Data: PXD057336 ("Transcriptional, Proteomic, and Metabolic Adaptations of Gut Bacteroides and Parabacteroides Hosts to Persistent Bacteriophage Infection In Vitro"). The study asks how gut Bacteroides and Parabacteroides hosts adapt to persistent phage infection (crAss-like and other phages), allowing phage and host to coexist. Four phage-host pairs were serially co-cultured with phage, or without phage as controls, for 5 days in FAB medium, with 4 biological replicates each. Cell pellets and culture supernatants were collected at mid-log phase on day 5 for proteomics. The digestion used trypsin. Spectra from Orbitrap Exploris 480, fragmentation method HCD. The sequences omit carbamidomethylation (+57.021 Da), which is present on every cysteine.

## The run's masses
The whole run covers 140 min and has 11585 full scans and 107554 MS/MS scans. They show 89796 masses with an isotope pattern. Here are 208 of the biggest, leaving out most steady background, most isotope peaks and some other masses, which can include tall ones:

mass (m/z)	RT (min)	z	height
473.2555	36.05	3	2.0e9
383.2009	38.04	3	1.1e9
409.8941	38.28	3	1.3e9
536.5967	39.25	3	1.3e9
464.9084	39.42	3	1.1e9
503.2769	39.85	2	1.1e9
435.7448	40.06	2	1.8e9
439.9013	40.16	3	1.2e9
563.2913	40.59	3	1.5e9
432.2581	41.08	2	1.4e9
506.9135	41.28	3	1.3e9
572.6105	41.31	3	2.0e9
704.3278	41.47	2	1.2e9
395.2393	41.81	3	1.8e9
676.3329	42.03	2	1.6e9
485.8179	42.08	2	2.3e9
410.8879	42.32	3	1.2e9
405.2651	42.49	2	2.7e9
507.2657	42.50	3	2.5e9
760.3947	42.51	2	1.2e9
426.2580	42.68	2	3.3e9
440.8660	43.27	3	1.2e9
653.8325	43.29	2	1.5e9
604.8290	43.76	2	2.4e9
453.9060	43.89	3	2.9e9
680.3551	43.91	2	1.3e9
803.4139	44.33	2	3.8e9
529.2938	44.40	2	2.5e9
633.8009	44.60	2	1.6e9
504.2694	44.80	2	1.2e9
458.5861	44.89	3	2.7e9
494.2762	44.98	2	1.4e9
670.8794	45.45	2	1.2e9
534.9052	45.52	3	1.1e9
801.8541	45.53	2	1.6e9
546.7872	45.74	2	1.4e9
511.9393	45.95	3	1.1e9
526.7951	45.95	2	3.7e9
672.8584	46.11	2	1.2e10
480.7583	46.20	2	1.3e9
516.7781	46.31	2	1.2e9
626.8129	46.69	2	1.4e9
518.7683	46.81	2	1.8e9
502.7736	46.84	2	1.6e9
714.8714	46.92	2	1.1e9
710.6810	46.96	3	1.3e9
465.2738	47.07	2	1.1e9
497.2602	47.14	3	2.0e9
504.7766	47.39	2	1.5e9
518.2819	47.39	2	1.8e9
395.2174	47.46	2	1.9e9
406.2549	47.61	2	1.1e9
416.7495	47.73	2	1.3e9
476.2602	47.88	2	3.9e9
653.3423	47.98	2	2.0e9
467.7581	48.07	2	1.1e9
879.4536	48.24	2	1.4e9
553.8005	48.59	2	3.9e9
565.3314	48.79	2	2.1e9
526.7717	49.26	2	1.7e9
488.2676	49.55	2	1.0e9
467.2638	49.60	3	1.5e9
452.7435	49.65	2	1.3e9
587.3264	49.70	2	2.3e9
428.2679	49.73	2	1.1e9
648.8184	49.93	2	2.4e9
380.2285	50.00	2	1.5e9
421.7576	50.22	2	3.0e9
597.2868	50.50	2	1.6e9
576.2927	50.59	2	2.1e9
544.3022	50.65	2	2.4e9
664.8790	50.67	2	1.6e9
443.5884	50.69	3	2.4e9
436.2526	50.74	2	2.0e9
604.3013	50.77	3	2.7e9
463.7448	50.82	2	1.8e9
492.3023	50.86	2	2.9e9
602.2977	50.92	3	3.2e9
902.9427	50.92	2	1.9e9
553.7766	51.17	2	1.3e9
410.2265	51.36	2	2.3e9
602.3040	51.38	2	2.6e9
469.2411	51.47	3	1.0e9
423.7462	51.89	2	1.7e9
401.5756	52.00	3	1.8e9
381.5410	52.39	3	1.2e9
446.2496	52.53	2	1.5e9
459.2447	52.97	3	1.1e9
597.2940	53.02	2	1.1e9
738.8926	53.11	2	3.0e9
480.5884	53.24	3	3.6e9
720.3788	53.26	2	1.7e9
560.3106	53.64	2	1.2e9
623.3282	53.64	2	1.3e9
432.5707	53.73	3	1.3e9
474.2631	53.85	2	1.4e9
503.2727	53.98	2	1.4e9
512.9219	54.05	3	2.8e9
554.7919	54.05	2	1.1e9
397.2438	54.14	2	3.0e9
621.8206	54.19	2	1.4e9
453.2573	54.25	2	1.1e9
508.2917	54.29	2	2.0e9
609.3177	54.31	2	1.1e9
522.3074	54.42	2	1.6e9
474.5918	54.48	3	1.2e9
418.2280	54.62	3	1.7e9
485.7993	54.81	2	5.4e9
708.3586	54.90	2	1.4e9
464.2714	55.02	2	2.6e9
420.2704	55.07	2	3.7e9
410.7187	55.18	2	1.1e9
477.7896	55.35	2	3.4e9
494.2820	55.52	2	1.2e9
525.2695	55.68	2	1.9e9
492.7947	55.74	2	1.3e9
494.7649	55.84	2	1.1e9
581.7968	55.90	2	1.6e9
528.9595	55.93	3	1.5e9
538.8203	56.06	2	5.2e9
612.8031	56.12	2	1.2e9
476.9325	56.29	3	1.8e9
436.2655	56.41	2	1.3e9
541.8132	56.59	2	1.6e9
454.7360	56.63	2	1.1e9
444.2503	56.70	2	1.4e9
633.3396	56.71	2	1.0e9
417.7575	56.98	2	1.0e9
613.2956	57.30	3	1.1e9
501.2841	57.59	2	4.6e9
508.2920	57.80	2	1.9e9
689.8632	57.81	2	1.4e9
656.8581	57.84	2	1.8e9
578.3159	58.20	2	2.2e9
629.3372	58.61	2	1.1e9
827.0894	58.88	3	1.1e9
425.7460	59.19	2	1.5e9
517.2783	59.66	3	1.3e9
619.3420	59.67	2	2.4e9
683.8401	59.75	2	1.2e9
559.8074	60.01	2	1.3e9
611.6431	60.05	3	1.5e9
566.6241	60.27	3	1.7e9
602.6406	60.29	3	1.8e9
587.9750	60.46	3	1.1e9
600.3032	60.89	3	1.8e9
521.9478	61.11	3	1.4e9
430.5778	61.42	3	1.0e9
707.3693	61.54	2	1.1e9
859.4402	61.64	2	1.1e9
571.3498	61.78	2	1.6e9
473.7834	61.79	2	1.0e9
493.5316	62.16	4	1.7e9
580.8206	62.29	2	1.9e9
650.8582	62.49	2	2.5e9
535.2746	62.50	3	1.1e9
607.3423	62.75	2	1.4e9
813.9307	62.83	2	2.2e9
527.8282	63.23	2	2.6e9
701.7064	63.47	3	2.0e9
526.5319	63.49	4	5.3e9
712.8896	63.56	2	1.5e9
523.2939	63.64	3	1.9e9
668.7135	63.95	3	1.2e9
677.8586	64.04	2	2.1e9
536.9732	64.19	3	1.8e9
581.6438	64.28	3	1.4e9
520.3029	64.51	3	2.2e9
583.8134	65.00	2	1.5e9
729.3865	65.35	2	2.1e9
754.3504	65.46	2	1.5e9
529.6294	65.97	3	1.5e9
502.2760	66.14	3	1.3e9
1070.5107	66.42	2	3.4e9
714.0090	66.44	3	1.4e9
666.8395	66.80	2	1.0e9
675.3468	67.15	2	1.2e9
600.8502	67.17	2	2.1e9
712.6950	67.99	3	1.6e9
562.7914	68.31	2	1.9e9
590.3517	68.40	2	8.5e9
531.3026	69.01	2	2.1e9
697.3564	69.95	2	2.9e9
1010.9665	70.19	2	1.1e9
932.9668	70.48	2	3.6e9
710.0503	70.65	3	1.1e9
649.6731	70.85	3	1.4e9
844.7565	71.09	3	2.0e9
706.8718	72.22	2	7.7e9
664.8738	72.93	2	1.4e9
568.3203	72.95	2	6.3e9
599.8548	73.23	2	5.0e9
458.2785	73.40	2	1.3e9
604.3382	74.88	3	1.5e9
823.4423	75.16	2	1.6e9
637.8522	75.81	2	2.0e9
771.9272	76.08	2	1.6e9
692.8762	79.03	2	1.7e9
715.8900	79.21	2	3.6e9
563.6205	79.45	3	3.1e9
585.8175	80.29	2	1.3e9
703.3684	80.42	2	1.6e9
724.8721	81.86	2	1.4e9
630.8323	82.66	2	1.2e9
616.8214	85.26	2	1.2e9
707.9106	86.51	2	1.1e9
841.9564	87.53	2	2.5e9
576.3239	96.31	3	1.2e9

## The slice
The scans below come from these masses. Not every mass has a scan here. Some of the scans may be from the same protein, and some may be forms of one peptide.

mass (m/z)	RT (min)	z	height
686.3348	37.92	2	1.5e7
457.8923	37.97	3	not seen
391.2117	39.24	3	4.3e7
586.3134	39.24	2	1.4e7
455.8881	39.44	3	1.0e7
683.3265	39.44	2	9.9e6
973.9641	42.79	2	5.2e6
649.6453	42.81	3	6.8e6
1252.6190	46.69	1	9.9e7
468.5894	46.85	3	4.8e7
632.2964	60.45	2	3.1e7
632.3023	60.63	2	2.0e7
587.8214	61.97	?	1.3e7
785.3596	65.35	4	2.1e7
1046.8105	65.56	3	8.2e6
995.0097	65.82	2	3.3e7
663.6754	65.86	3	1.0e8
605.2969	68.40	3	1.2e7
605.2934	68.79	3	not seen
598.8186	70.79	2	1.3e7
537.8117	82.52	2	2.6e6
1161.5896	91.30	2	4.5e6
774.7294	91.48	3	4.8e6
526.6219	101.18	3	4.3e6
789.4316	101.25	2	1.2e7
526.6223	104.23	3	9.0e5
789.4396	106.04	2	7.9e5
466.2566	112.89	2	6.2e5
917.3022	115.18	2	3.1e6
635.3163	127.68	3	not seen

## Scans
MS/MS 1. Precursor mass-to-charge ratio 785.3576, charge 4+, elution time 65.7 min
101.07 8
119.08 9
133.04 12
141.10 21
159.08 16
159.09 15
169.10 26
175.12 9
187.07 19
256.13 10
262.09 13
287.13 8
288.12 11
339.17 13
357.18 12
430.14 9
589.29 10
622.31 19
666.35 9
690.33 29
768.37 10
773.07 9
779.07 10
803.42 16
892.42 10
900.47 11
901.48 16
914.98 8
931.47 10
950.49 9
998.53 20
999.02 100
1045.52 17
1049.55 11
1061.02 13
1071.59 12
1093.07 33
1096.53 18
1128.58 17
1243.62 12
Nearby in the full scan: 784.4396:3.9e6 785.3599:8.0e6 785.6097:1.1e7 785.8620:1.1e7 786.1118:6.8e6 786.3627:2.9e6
Marked peaks: 175.12 -> y1 +R | 589.29 -> y4 +YNH | 690.33 -> y5 +T | 803.42 -> y6 +L | 931.47 -> y7 +Q | 1045.52 -> y8 +N | 1243.62 -> y10 +PT | 622.31 -> y10++ | 1061.02 -> y19++ | 1096.53 -> y20++ +A | 187.07 -> b2 +DA | 288.12 -> b3 +T | 430.14 -> b4-H2O | 159.08 -> a2 | 101.07 -> imm Q | 133.04 -> imm C(cam) | 159.09 -> imm W
Proposed peptide: DATCWNAQAAIDAHNAANPTNQLTYNHR (confidence 90%)

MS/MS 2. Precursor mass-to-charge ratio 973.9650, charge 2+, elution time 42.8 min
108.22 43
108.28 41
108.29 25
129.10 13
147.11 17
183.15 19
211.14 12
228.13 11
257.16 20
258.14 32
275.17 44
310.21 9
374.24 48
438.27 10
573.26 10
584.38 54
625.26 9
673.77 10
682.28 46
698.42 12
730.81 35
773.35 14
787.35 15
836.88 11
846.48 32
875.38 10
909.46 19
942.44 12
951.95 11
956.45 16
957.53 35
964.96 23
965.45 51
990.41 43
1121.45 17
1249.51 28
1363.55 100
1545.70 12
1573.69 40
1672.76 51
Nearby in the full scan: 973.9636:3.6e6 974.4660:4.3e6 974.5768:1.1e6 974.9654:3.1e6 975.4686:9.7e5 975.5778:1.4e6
Marked peaks: 147.11 -> y1 +K | 275.17 -> y2 +Q | 374.24 -> y3 +V | 584.38 -> y5 +PI | 698.42 -> y6 +N | 573.26 -> b5 | 875.38 -> b8 +SSQ | 990.41 -> b9 +D | 1121.45 -> b10 +M | 1249.51 -> b12 +GA | 625.26 -> b12++ | 1363.55 -> b13 +N | 682.28 -> b13++ | 730.81 -> b14++ +P | 1573.69 -> b15 +I | 787.35 -> b15++ | 1672.76 -> b16 +V | 836.88 -> b16++ | 129.10 -> y1-H2O | 257.16 -> y2-H2O | 258.14 -> y2-NH3 | 673.77 -> b13-NH3++ | 1545.70 -> a15 | 964.96 -> precursor-H2O++ | 965.45 -> precursor-NH3++ | 183.15 -> int(PI-CO) | 211.14 -> int(PI) | 228.13 -> int(VQ) | 310.21 -> int(PIV) | 438.27 -> int(PIVQ)
Proposed peptide: TRGEESSQDMGANPIVQK (confidence 99%)

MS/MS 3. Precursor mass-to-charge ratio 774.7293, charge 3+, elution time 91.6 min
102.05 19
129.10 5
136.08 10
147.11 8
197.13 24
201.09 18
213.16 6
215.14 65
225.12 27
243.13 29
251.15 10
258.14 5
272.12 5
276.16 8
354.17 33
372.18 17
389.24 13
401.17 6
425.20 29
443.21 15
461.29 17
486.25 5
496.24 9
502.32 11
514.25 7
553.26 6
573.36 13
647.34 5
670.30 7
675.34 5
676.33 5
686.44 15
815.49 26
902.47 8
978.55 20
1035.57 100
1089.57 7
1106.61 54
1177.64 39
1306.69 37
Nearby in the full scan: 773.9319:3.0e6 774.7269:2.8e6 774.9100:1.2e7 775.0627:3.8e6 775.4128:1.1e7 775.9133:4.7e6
Marked peaks: 251.15 -> b2 +HL | 461.29 -> b4 +PI | 902.47 -> b8 | 102.05 -> imm E | 136.08 -> imm Y
Proposed peptide: HLPIPQSEIDAAQGTLIQNNY (confidence 60%)
Further peaks fit a co-eluting peptide: EIEAAGYELALLEK [z=2] - 147.11 -> y1 | 243.13 -> b2 | 276.16 -> y2 | 372.18 -> b3 | 389.24 -> y3 | 443.21 -> b4 | 502.32 -> y4 | 514.25 -> b5 | 573.36 -> y5 | 686.44 -> y6 | 815.49 -> y7 | 978.55 -> y8 | 1035.57 -> y9 | 1106.61 -> y10 | 1177.64 -> y11 | 1306.69 -> y12

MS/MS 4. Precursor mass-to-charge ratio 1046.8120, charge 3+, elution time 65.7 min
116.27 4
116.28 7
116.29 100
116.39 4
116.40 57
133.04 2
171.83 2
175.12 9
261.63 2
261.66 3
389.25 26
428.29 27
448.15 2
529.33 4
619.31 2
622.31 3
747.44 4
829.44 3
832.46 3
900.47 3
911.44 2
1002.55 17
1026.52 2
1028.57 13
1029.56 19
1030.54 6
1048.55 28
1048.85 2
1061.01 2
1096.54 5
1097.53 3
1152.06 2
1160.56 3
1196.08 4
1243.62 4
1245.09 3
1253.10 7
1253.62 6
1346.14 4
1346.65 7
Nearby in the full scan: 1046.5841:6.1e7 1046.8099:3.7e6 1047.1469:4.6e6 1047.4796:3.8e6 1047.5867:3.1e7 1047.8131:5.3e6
Same neutral mass as scan 1, in a different charge state and at about the same time. The peaks in common include that scan's y1, y10, y10++, y19++ and y20++.
Marked peaks: 175.12 -> y1 +R | 1243.62 -> y10 | 622.31 -> y10++ | 911.44 -> y16++ | 1061.01 -> y19++ +AID | 1096.54 -> y20++ +A | 1160.56 -> y21++ +Q | 1196.08 -> y22++ +A | 1253.10 -> y23++ +N | 1346.14 -> y24++ +W | 448.15 -> b4 | 1152.06 -> y21-NH3++ | 133.04 -> imm C(cam) | 1346.65 -> y24++ M+1
Proposed peptide: DATCWNAQAAIDAHNAANPTNQLTYNHR (confidence 90%)

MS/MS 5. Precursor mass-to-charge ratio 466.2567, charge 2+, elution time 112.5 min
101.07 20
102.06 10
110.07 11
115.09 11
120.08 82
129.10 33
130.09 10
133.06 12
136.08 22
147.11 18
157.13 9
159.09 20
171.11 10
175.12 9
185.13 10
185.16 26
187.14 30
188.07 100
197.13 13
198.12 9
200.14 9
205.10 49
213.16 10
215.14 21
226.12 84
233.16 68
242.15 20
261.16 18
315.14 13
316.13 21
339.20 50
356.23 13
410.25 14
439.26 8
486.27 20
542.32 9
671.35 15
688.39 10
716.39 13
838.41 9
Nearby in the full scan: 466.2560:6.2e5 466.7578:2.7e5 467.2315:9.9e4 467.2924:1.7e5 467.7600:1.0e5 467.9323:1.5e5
Marked peaks: -
Proposed peptide: no reliable match

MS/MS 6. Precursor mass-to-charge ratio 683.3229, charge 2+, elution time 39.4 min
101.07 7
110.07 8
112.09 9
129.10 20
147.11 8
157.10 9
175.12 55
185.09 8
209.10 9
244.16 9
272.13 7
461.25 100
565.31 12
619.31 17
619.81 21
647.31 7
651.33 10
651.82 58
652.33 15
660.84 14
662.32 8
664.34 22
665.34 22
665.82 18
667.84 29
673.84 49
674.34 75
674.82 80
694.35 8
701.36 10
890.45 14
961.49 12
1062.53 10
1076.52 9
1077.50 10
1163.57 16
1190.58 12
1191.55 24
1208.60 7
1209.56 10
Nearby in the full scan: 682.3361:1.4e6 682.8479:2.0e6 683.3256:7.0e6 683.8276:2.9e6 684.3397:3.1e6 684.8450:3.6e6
Marked peaks: 175.12 -> y1 +R | 565.31 -> y4 +YLN | 694.35 -> y5 +E | 461.25 -> y7++ +AR | 619.31 -> y11++ | 1077.50 -> b11 | 1191.55 -> b12 +N | 272.13 -> y2-NH3 | 1076.52 -> y9-NH3 | 1163.57 -> y10-NH3 | 101.07 -> a2 | 674.82 -> precursor-NH3++ | 112.09 -> imm R-NH3 | 619.81 -> y11++ M+1
Proposed peptide: GAGSGDAREYLNR (confidence 90%)

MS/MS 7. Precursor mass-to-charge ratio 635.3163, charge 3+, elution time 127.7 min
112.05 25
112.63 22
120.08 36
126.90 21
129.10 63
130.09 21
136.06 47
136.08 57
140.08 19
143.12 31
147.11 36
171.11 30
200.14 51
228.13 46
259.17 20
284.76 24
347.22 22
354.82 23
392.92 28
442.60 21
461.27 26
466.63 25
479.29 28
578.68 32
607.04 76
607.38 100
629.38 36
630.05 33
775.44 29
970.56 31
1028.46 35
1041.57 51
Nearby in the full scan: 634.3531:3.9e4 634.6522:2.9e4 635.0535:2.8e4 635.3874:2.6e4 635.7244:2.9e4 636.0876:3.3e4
Marked peaks: -
Proposed peptide: unknown

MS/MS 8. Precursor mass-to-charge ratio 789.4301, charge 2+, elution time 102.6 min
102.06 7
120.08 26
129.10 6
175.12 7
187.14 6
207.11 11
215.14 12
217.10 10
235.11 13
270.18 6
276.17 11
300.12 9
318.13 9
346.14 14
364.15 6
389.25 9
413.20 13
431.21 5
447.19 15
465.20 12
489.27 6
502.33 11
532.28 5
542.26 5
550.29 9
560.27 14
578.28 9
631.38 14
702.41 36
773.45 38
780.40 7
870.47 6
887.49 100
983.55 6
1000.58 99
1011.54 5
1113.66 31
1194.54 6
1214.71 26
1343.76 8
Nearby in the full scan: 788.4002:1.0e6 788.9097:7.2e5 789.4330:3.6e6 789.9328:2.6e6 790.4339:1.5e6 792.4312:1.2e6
Marked peaks: 175.12 -> y1 +R | 276.17 -> y2 +T | 389.25 -> y3 +I | 502.33 -> y4 +L | 631.38 -> y5 +E | 702.41 -> y6 +A | 773.45 -> y7 +A | 887.49 -> y8 +N | 1000.58 -> y9 +L | 1113.66 -> y10 +L | 1214.71 -> y11 +T | 1343.76 -> y12 +E | 235.11 -> b2 +FS | 364.15 -> b3 +E | 465.20 -> b4 +T | 578.28 -> b5 +L | 870.47 -> y8-NH3 | 983.55 -> y9-NH3 | 217.10 -> b2-H2O | 346.14 -> b3-H2O | 447.19 -> b4-H2O | 560.27 -> b5-H2O | 207.11 -> a2 | 550.29 -> a5 | 187.14 -> int(TL-CO) | 215.14 -> int(TL) | 300.12 -> int(SET-H2O) | 318.13 -> int(SET) | 431.21 -> int(SETL) | 102.06 -> imm E | 120.08 -> imm F
Proposed peptide: FSETLLNAAELITR (confidence 99%)

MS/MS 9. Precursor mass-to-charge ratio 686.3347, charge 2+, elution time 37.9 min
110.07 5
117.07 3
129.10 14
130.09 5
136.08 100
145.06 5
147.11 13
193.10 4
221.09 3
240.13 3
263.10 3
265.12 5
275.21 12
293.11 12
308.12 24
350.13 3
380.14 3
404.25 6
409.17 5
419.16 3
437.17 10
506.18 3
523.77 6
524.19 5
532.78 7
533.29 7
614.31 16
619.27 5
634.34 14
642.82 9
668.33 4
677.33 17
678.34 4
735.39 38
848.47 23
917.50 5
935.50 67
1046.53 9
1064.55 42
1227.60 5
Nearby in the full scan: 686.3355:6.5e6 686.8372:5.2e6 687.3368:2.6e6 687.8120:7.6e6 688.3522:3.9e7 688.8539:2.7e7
Marked peaks: 147.11 -> y1 +K | 275.21 -> y2 +K | 404.25 -> y3 +E | 533.29 -> y4 +E | 634.34 -> y5 +T | 735.39 -> y6 +T | 848.47 -> y7 +L | 935.50 -> y8 +S | 1064.55 -> y9 +E | 532.78 -> y9++ | 1227.60 -> y10 +Y | 614.31 -> y10++ | 642.82 -> y11++ +G | 145.06 -> b2 +SG | 308.12 -> b3 +Y | 437.17 -> b4 +E | 129.10 -> y1-H2O | 130.09 -> y1-NH3 | 917.50 -> y8-H2O | 1046.53 -> y9-H2O | 523.77 -> y9-H2O++ | 419.16 -> b4-H2O | 506.18 -> b5-H2O | 619.27 -> b6-H2O | 117.07 -> a2 | 409.17 -> a4 | 677.33 -> precursor-H2O++ | 193.10 -> int(GY-CO) | 221.09 -> int(GY) | 265.12 -> int(YE-CO) | 293.11 -> int(YE) | 350.13 -> int(GYE) | 380.14 -> int(YES) | 136.08 -> imm Y
Proposed peptide: SGYESLTTEEKK (confidence 99%)

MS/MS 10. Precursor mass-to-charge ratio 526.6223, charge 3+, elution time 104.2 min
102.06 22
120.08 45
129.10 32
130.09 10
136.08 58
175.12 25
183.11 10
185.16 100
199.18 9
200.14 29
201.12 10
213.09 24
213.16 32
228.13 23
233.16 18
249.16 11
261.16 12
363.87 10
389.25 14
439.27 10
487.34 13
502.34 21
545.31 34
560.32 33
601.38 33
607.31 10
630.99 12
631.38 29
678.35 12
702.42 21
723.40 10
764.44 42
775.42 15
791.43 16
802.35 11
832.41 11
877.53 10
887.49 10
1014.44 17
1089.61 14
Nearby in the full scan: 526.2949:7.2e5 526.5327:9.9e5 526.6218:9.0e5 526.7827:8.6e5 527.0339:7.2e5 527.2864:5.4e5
Same neutral mass as scan 8, in a different charge state, but 2 min later. The peaks in common include that scan's y1, y3, y4, y5, y6 and y8.
Marked peaks: 175.12 -> y1 +R | 389.25 -> y3 +IT | 502.34 -> y4 +L | 631.38 -> y5 +E | 702.42 -> y6 +A | 887.49 -> y8 +NA | 102.06 -> imm E | 120.08 -> imm F
Proposed peptide: FSETLLNAAELITR (confidence 90%)
Further peaks fit a co-eluting peptide: VINLDKDSEPDIYNAIKR [z=4] - 213.16 -> b2 | 487.34 -> y4 | 601.38 -> y5 | 764.44 -> y6 | 877.53 -> y7 | 1089.61 -> y9

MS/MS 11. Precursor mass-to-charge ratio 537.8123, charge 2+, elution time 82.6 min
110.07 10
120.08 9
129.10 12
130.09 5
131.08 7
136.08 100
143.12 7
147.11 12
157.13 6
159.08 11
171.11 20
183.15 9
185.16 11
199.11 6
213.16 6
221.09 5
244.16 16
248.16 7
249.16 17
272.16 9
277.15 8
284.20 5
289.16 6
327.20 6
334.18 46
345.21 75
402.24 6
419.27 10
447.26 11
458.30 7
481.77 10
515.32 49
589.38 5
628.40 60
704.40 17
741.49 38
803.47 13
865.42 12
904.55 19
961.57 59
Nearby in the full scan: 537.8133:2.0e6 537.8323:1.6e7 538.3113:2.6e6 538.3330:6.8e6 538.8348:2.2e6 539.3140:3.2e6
Marked peaks: 147.11 -> y1 +K | 244.16 -> y2 +P | 704.40 -> y6 | 803.47 -> y7 +V | 402.24 -> y7++ | 159.08 -> b2 +SA | 272.16 -> b3 +L | 129.10 -> y1-H2O | 130.09 -> y1-NH3 | 131.08 -> a2 | 120.08 -> imm F
Proposed peptide: SALVEAFLPK (confidence 90%)
Further peaks fit a co-eluting peptide: IGYLLGLPTK [z=2] - 171.11 -> b2 | 248.16 -> y2 | 334.18 -> b3 | 345.21 -> y3 | 458.30 -> y4 | 515.32 -> y5 | 628.40 -> y6 | 741.49 -> y7 | 904.55 -> y8 | 961.57 -> y9

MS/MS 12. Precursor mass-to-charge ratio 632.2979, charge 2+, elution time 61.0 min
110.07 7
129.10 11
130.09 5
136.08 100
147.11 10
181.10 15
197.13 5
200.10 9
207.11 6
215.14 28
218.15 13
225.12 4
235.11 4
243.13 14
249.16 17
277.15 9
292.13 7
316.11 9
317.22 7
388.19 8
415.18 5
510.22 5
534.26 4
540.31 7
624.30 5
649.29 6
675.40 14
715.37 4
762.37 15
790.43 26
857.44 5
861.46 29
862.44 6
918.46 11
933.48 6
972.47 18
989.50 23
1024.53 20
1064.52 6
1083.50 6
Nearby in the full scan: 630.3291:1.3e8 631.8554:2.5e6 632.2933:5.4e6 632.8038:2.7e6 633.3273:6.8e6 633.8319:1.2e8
Marked peaks: 147.11 -> y1 +K | 857.44 -> y7 | 972.47 -> y8 +D | 292.13 -> b2 +YQ | 129.10 -> y1-H2O | 130.09 -> y1-NH3 | 1083.50 -> y9-NH3 | 136.08 -> imm Y
Proposed peptide: YQDTGYFLEK (confidence 90%)
Further peaks fit a co-eluting peptide: AQMAFIDTNPR [z=2] - 200.10 -> b2 | 715.37 -> y6 | 862.44 -> y7 | 933.48 -> y8 | 1064.52 -> y9

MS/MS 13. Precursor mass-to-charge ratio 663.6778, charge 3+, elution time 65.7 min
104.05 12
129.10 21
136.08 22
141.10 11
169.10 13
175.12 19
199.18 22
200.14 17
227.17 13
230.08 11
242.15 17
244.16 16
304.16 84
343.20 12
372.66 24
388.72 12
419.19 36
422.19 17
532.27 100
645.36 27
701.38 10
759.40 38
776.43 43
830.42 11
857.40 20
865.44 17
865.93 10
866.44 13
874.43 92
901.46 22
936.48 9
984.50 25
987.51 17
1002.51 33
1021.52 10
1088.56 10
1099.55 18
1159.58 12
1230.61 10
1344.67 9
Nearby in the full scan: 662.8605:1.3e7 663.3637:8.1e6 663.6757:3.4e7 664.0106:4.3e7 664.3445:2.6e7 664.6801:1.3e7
Marked peaks: 175.12 -> y1 +R | 304.16 -> y2 +E | 419.19 -> y3 +D | 532.27 -> y4 +I | 645.36 -> y5 +I | 759.40 -> y6 +N | 874.43 -> y7 +D | 987.51 -> y8 +I | 1088.56 -> y9 +T | 242.15 -> b3 +AGL | 343.20 -> b4 +T | 701.38 -> b7 +TEK | 830.42 -> b8 +E | 901.46 -> b9 +A | 1002.51 -> b10 +T | 1230.61 -> b12 +ID | 1344.67 -> b13 +N | 857.40 -> y7-NH3 | 865.93 -> y15-NH3++ | 984.50 -> b10-H2O | 199.18 -> int(II-CO) | 227.17 -> int(II) | 230.08 -> int(DN) | 866.44 -> y15-NH3++ M+1
Proposed peptide: AGLTTEKEATIDNIIDER (confidence 99%)

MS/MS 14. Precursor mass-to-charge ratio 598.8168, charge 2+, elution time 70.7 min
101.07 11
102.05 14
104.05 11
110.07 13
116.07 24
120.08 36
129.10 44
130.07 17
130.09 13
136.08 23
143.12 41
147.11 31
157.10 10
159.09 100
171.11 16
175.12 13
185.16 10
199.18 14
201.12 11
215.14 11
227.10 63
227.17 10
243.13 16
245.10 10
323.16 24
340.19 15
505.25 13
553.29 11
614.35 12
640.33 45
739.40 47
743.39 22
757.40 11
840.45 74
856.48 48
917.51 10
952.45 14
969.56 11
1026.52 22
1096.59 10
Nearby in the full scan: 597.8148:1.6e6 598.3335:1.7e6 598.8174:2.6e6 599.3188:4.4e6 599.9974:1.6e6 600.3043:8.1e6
Marked peaks: 147.11 -> y1 +K | 553.29 -> y5 | 640.33 -> y6 +S | 739.40 -> y7 +V | 840.45 -> y8 +T | 1026.52 -> y9 +W | 171.11 -> b2 +GL | 129.10 -> y1-H2O | 130.09 -> y1-NH3 | 505.25 -> y9-NH3++ | 143.12 -> a2 | 157.10 -> int(GV) | 201.12 -> int(TV) | 136.08 -> imm Y | 159.09 -> imm W
Proposed peptide: GLWTVSYSGVK (confidence 99%)

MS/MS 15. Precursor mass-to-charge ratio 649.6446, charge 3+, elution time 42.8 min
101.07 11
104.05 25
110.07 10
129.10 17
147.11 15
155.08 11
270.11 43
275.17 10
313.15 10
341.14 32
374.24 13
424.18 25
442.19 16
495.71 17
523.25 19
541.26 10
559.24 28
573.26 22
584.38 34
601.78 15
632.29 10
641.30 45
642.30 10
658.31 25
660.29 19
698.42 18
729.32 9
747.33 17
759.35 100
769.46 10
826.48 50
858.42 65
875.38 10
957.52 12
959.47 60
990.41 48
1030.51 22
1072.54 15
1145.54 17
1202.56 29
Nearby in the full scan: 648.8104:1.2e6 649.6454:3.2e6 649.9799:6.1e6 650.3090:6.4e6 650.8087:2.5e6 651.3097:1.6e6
The same neutral mass as scan 2, at another charge and at about the same time. The peaks in common include that scan's b5, b8, b9, y1, y2, y3, y5 and y6.
Marked peaks: 147.11 -> y1 +K | 275.17 -> y2 +Q | 374.24 -> y3 +V | 584.38 -> y5 +PI | 698.42 -> y6 +N | 769.46 -> y7 +A | 826.48 -> y8 +G | 957.52 -> y9 +M | 1072.54 -> y10 +D | 573.26 -> b5 | 660.29 -> b6 +S | 747.33 -> b7 +S | 875.38 -> b8 +Q | 990.41 -> b9 +D | 495.71 -> b9++ | 129.10 -> y1-H2O | 729.32 -> b7-H2O | 632.29 -> a6 | 101.07 -> imm Q | 104.05 -> imm M
Proposed peptide: TRGEESSQDMGANPIVQK (confidence 99%)

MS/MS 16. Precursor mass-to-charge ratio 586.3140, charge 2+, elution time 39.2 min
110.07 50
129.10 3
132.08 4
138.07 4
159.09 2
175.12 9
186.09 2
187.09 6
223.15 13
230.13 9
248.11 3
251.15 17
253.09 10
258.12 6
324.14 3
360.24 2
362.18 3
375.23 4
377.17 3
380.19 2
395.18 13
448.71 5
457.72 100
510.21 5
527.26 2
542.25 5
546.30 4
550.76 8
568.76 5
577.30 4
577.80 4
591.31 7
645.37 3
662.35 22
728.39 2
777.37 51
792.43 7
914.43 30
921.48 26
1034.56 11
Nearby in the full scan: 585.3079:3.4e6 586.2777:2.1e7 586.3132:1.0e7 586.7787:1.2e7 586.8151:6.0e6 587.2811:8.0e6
Marked peaks: 175.12 -> y1 +R | 360.24 -> y3 +GK | 546.30 -> y5 +GE | 645.37 -> y6 +V | 792.43 -> y7 +F | 921.48 -> y8 +E | 1034.56 -> y9 +L | 251.15 -> b2 +HL | 380.19 -> b3 +E | 527.26 -> b4 +F | 362.18 -> b3-H2O | 223.15 -> a2 | 577.30 -> precursor-H2O++ | 577.80 -> precursor-NH3++ | 110.07 -> imm H
Proposed peptide: HLEFVGEGKR (confidence 99%)
Further peaks fit a co-eluting peptide: AWHDASESIR [z=2] - 258.12 -> b2 | 375.23 -> y3 | 395.18 -> b3 | 510.21 -> b4 | 591.31 -> y5 | 662.35 -> y6 | 777.37 -> y7 | 914.43 -> y8

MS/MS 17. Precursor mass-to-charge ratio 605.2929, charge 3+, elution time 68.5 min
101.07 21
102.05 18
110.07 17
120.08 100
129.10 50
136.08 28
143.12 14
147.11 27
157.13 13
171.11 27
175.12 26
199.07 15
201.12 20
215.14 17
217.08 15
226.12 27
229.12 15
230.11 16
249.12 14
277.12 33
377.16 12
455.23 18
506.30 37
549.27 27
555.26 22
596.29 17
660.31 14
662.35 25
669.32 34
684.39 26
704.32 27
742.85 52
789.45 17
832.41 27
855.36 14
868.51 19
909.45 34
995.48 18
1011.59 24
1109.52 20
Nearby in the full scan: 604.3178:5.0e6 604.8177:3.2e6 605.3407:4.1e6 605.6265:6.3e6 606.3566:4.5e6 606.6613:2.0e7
Marked peaks: 175.12 -> y1 +R | 704.32 -> y6 | 832.41 -> y7 +K | 995.48 -> y8 +Y | 1109.52 -> y9 +N | 555.26 -> y9++ | 669.32 -> y11++ +EV | 742.85 -> y12++ +F | 217.08 -> b2 +ES | 660.31 -> y11-H2O++ | 199.07 -> b2-H2O | 102.05 -> a1 | 201.12 -> int(SI) | 229.12 -> int(EV) | 249.12 -> int(FE-CO) | 277.12 -> int(FE) | 120.08 -> imm F | 136.08 -> imm Y
Proposed peptide: ESIFEVNYKDDDAIR (confidence 99%)

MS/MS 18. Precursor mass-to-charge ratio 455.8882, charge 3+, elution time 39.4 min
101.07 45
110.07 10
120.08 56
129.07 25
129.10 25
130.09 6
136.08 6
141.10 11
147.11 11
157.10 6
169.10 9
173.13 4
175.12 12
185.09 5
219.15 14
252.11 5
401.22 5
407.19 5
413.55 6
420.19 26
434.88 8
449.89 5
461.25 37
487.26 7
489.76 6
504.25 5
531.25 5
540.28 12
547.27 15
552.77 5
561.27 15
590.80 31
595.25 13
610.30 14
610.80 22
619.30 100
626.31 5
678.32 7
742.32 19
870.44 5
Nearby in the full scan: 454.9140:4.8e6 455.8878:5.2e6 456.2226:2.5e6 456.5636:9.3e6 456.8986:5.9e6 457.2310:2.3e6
Same neutral mass as scan 6, in a different charge state and at about the same time. The peaks in common include that scan's y1, y7++ and y11++.
Marked peaks: 175.12 -> y1 +R | 461.25 -> y7++ | 547.27 -> y9++ +GD | 619.30 -> y11++ +GS | 129.07 -> b2 +GA | 610.30 -> y11-H2O++ | 101.07 -> a2 | 449.89 -> precursor-H2O+++ | 136.08 -> imm Y
Proposed peptide: GAGSGDAREYLNR (confidence 90%)

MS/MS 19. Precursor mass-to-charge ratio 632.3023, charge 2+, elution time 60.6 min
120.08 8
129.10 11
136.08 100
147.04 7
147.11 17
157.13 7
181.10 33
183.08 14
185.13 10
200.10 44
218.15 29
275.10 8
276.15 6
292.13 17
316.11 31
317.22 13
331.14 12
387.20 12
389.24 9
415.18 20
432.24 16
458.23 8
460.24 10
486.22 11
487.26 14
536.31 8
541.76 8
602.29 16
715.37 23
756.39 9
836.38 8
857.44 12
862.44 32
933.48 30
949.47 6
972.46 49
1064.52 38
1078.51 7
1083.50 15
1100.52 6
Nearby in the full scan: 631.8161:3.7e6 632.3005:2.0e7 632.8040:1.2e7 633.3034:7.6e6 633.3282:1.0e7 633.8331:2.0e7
The same precursor as scan 12 and at about the same time. Recurring here: that scan's b2, y1, y7 and y8.
Marked peaks: 147.11 -> y1 +K | 276.15 -> y2 +E | 389.24 -> y3 +L | 536.31 -> y4 +F | 756.39 -> y6 +GY | 857.44 -> y7 +T | 972.46 -> y8 +D | 1100.52 -> y9 +Q | 292.13 -> b2 +YQ | 129.10 -> y1-H2O | 1083.50 -> y9-NH3 | 541.76 -> y9-H2O++ | 275.10 -> b2-NH3 | 120.08 -> imm F | 136.08 -> imm Y
Proposed peptide: YQDTGYFLEK (confidence 90%)
Further peaks fit a co-eluting peptide: AQMAFIDTNPR [z=2] - 200.10 -> b2 | 331.14 -> b3 | 487.26 -> y4 | 602.29 -> y5 | 715.37 -> y6 | 862.44 -> y7 | 933.48 -> y8 | 1064.52 -> y9

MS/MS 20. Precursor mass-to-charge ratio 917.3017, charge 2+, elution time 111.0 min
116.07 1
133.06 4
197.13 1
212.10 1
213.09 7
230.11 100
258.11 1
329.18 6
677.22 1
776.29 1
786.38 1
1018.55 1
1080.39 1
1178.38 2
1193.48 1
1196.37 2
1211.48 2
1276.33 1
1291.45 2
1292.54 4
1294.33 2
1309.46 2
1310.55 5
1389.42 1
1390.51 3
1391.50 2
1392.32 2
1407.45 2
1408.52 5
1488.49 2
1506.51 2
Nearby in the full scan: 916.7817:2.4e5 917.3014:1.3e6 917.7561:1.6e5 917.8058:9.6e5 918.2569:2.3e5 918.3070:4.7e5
Marked peaks: -
Proposed peptide: unknown

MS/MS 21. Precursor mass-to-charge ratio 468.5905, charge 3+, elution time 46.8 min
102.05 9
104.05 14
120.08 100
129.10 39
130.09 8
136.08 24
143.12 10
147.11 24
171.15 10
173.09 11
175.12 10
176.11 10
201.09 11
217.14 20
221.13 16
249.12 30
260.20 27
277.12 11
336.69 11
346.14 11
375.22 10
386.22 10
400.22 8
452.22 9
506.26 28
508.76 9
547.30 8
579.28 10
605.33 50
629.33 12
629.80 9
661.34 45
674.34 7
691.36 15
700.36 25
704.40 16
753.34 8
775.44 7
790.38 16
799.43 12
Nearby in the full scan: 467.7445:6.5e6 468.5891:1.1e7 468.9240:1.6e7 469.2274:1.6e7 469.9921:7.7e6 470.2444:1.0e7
Marked peaks: -
Proposed peptide: no reliable match

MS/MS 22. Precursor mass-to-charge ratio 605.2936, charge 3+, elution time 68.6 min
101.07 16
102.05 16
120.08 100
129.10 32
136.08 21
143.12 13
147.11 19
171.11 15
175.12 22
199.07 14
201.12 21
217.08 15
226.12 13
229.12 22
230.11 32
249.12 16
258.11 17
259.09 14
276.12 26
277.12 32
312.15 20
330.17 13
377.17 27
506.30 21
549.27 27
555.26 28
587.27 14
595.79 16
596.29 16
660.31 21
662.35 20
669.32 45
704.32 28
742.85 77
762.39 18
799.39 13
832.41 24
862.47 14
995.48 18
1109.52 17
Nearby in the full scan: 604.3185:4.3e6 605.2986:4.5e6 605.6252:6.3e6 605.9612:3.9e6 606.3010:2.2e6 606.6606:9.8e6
The same precursor as scan 17 and at about the same time. Shared peaks include scan 17's y1, y6, y7, y8, y9, y9++, y11++ and y12++.
Marked peaks: 175.12 -> y1 +R | 704.32 -> y6 | 832.41 -> y7 +K | 995.48 -> y8 +Y | 1109.52 -> y9 +N | 555.26 -> y9++ | 669.32 -> y11++ +EV | 742.85 -> y12++ +F | 799.39 -> y13++ +I | 217.08 -> b2 +ES | 330.17 -> b3 +I | 595.79 -> y10-H2O++ | 660.31 -> y11-H2O++ | 199.07 -> b2-H2O | 312.15 -> b3-H2O | 102.05 -> a1 | 201.12 -> int(SI) | 229.12 -> int(EV) | 249.12 -> int(FE-CO) | 277.12 -> int(FE) | 120.08 -> imm F | 136.08 -> imm Y | 596.29 -> y10-H2O++ M+1
Proposed peptide: ESIFEVNYKDDDAIR (confidence 99%)

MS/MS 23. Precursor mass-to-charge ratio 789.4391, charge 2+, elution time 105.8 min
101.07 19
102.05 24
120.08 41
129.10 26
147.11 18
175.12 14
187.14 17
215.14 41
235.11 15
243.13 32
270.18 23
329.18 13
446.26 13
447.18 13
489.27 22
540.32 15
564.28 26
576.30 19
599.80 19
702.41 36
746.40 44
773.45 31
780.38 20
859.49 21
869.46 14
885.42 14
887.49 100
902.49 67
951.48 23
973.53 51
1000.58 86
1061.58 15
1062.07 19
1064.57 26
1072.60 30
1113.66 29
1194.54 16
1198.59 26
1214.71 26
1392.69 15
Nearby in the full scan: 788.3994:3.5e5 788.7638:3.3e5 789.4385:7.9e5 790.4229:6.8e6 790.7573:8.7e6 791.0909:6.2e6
Same precursor as scan 8, but 3 min later. Recurring here: scan 8's b2, y1, y6, y7, y8, y9, y10 and y11.
Marked peaks: 175.12 -> y1 +R | 702.41 -> y6 | 773.45 -> y7 +A | 887.49 -> y8 +N | 1000.58 -> y9 +L | 1113.66 -> y10 +L | 1214.71 -> y11 +T | 235.11 -> b2 +FS | 447.18 -> b4-H2O | 102.05 -> imm E | 120.08 -> imm F
Proposed peptide: FSETLLNAAELITR (confidence 90%)

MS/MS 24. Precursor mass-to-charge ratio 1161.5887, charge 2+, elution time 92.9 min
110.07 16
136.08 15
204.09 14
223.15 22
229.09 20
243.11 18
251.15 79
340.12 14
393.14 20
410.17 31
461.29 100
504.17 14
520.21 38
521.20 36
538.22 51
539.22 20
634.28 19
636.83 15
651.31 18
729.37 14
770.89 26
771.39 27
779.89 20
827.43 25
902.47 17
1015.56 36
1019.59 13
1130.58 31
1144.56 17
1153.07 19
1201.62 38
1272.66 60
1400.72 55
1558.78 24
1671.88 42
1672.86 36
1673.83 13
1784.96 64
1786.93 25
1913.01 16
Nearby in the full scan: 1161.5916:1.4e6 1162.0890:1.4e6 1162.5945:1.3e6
Marked peaks: 410.17 -> y3 +NNY | 538.22 -> y4 +Q | 651.31 -> y5 +I | 251.15 -> b2 +HL | 461.29 -> b4 +PI | 902.47 -> b8 | 1015.56 -> b9 +I | 1130.58 -> b10 +D | 1201.62 -> b11 +A | 1272.66 -> b12 +A | 636.83 -> b12++ | 1400.72 -> b13 +Q | 729.37 -> b14++ +G | 1558.78 -> b15 +T | 779.89 -> b15++ | 1671.88 -> b16 +L | 1784.96 -> b17 +I | 1913.01 -> b18 +Q | 393.14 -> y3-NH3 | 520.21 -> y4-H2O | 521.20 -> y4-NH3 | 634.28 -> y5-NH3 | 770.89 -> b15-H2O++ | 827.43 -> b16-H2O++ | 223.15 -> a2 | 1153.07 -> precursor-NH3++ | 229.09 -> int(NN) | 243.11 -> int(QN) | 110.07 -> imm H | 136.08 -> imm Y | 771.39 -> b15-H2O++ M+1
Proposed peptide: HLPIPQSEIDAAQGTLIQNNY (confidence 99%)

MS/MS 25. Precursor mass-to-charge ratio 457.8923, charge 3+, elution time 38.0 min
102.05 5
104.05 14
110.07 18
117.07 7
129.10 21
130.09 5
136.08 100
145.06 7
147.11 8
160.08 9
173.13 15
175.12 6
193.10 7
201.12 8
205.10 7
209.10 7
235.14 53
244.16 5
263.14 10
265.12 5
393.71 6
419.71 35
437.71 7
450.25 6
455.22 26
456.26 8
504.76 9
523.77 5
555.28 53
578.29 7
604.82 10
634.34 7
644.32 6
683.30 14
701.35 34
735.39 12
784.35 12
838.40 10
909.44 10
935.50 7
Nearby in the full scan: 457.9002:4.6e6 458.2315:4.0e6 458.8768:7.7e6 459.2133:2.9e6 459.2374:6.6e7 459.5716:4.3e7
The same neutral mass as scan 9, in a different charge state and at about the same time. Shared peaks include scan 9's b2, y1, y5, y6 and y8.
Marked peaks: 147.11 -> y1 +K | 634.34 -> y5 | 735.39 -> y6 +T | 935.50 -> y8 +SL | 145.06 -> b2 +SG | 129.10 -> y1-H2O | 130.09 -> y1-NH3 | 523.77 -> y9-H2O++ | 117.07 -> a2 | 102.05 -> imm E | 136.08 -> imm Y
Proposed peptide: SGYESLTTEEKK (confidence 90%)
Further peaks fit a co-eluting peptide: YVTVAHGGHGAFR [z=3] - 175.12 -> y1 | 263.14 -> b2 | 450.25 -> y4 | 644.32 -> y6 | 701.35 -> y7 | 838.40 -> y8 | 909.44 -> y9

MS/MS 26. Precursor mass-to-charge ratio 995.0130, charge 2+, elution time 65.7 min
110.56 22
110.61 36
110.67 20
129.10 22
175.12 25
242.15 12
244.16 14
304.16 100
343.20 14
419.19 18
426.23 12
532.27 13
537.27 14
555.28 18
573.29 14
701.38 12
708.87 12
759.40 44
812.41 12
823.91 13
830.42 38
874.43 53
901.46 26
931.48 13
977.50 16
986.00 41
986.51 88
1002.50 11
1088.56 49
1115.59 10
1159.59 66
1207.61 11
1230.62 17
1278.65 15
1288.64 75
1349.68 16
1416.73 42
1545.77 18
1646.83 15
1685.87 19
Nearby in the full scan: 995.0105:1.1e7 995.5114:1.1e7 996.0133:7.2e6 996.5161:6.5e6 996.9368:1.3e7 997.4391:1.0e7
Same neutral mass as scan 13, in a different charge state and at about the same time. Shared peaks include that scan's b12, y1, y2, y3, y4, y6, y7 and y9.
Marked peaks: 175.12 -> y1 +R | 304.16 -> y2 +E | 419.19 -> y3 +D | 532.27 -> y4 +I | 759.40 -> y6 +NI | 874.43 -> y7 +D | 1088.56 -> y9 +TI | 1159.59 -> y10 +A | 1288.64 -> y11 +E | 1416.73 -> y12 +K | 708.87 -> y12++ | 1545.77 -> y13 +E | 1646.83 -> y14 +T | 823.91 -> y14++ | 242.15 -> b3 +AGL | 343.20 -> b4 +T | 573.29 -> b6 +TE | 701.38 -> b7 +K | 830.42 -> b8 +E | 901.46 -> b9 +A | 1002.50 -> b10 +T | 1115.59 -> b11 +I | 1230.62 -> b12 +D | 426.23 -> b5-H2O | 555.28 -> b6-H2O | 812.41 -> b8-H2O | 986.00 -> precursor-H2O++ | 986.51 -> precursor-H2O++ M+1
Proposed peptide: AGLTTEKEATIDNIIDER (confidence 99%)

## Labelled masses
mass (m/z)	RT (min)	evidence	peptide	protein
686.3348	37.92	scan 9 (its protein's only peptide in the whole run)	SGYESLTTEEKK	Rhomboid family intramembrane serine protease (A0A415AES0) (rests on one peptide)
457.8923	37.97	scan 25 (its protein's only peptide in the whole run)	SGYESLTTEEKK	Rhomboid family intramembrane serine protease (A0A415AES0) (rests on one peptide)
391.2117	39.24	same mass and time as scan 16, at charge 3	HLEFVGEGKR	SusD family protein (A0A6N2WSH8)
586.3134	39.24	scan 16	HLEFVGEGKR	SusD family protein (A0A6N2WSH8)
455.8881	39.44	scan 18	GAGSGDAREYLNR	SusD family protein (A0A6N2WSH8)
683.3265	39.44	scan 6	GAGSGDAREYLNR	SusD family protein (A0A6N2WSH8)
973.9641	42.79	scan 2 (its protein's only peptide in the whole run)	TRGEESSQDMGANPIVQK	rhaM (rests on one peptide)
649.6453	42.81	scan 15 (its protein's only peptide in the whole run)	TRGEESSQDMGANPIVQK	rhaM (rests on one peptide)
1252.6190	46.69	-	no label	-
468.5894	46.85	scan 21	no label	-
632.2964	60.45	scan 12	YQDTGYFLEK	SusD family protein (A0A6N2WSH8)
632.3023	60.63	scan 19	YQDTGYFLEK	SusD family protein (A0A6N2WSH8)
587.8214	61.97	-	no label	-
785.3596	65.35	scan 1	DATCWNAQAAIDAHNAANPTNQLTYNHR	SusD family protein (A0A6N2WSH8)
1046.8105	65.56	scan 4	DATCWNAQAAIDAHNAANPTNQLTYNHR	SusD family protein (A0A6N2WSH8)
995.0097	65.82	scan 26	AGLTTEKEATIDNIIDER	SusD family protein (A0A6N2WSH8)
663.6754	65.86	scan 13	AGLTTEKEATIDNIIDER	SusD family protein (A0A6N2WSH8)
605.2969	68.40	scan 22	ESIFEVNYKDDDAIR	SusD family protein (A0A6N2WSH8)
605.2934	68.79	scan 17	ESIFEVNYKDDDAIR	SusD family protein (A0A6N2WSH8)
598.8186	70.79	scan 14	GLWTVSYSGVK	SusD family protein (A0A6N2WSH8)
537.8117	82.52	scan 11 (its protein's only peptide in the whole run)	SALVEAFLPK	SWIM-type domain-containing protein (A0AAQ0LR54) (rests on one peptide)
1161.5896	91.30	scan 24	HLPIPQSEIDAAQGTLIQNNY	SusD family protein (A0A6N2WSH8)
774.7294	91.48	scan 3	HLPIPQSEIDAAQGTLIQNNY (uncertain)	SusD family protein (A0A6N2WSH8), if the peptide is right
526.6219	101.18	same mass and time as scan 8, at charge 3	FSETLLNAAELITR	SusD family protein (A0A6N2WSH8)
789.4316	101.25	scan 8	FSETLLNAAELITR	SusD family protein (A0A6N2WSH8)
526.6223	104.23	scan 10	FSETLLNAAELITR	SusD family protein (A0A6N2WSH8)
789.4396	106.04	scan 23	FSETLLNAAELITR	SusD family protein (A0A6N2WSH8)
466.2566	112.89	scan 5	no label	-
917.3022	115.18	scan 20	no label	-
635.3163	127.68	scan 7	no label	-

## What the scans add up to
- Scans 1, 4, 6, 8, 10, 12, 13, 14, 16, 17, 18, 19, 22, 23, 24 and 26: 9 peptides of SusD family protein (BILFYP9_03652, A0A6N2WSH8, Bacteroides intestinalis). These scans cover residues 110-120, 273-287, 341-378, 406-432, 437-464 and 496-516 of its 516 residues. Scan 3 may belong here too.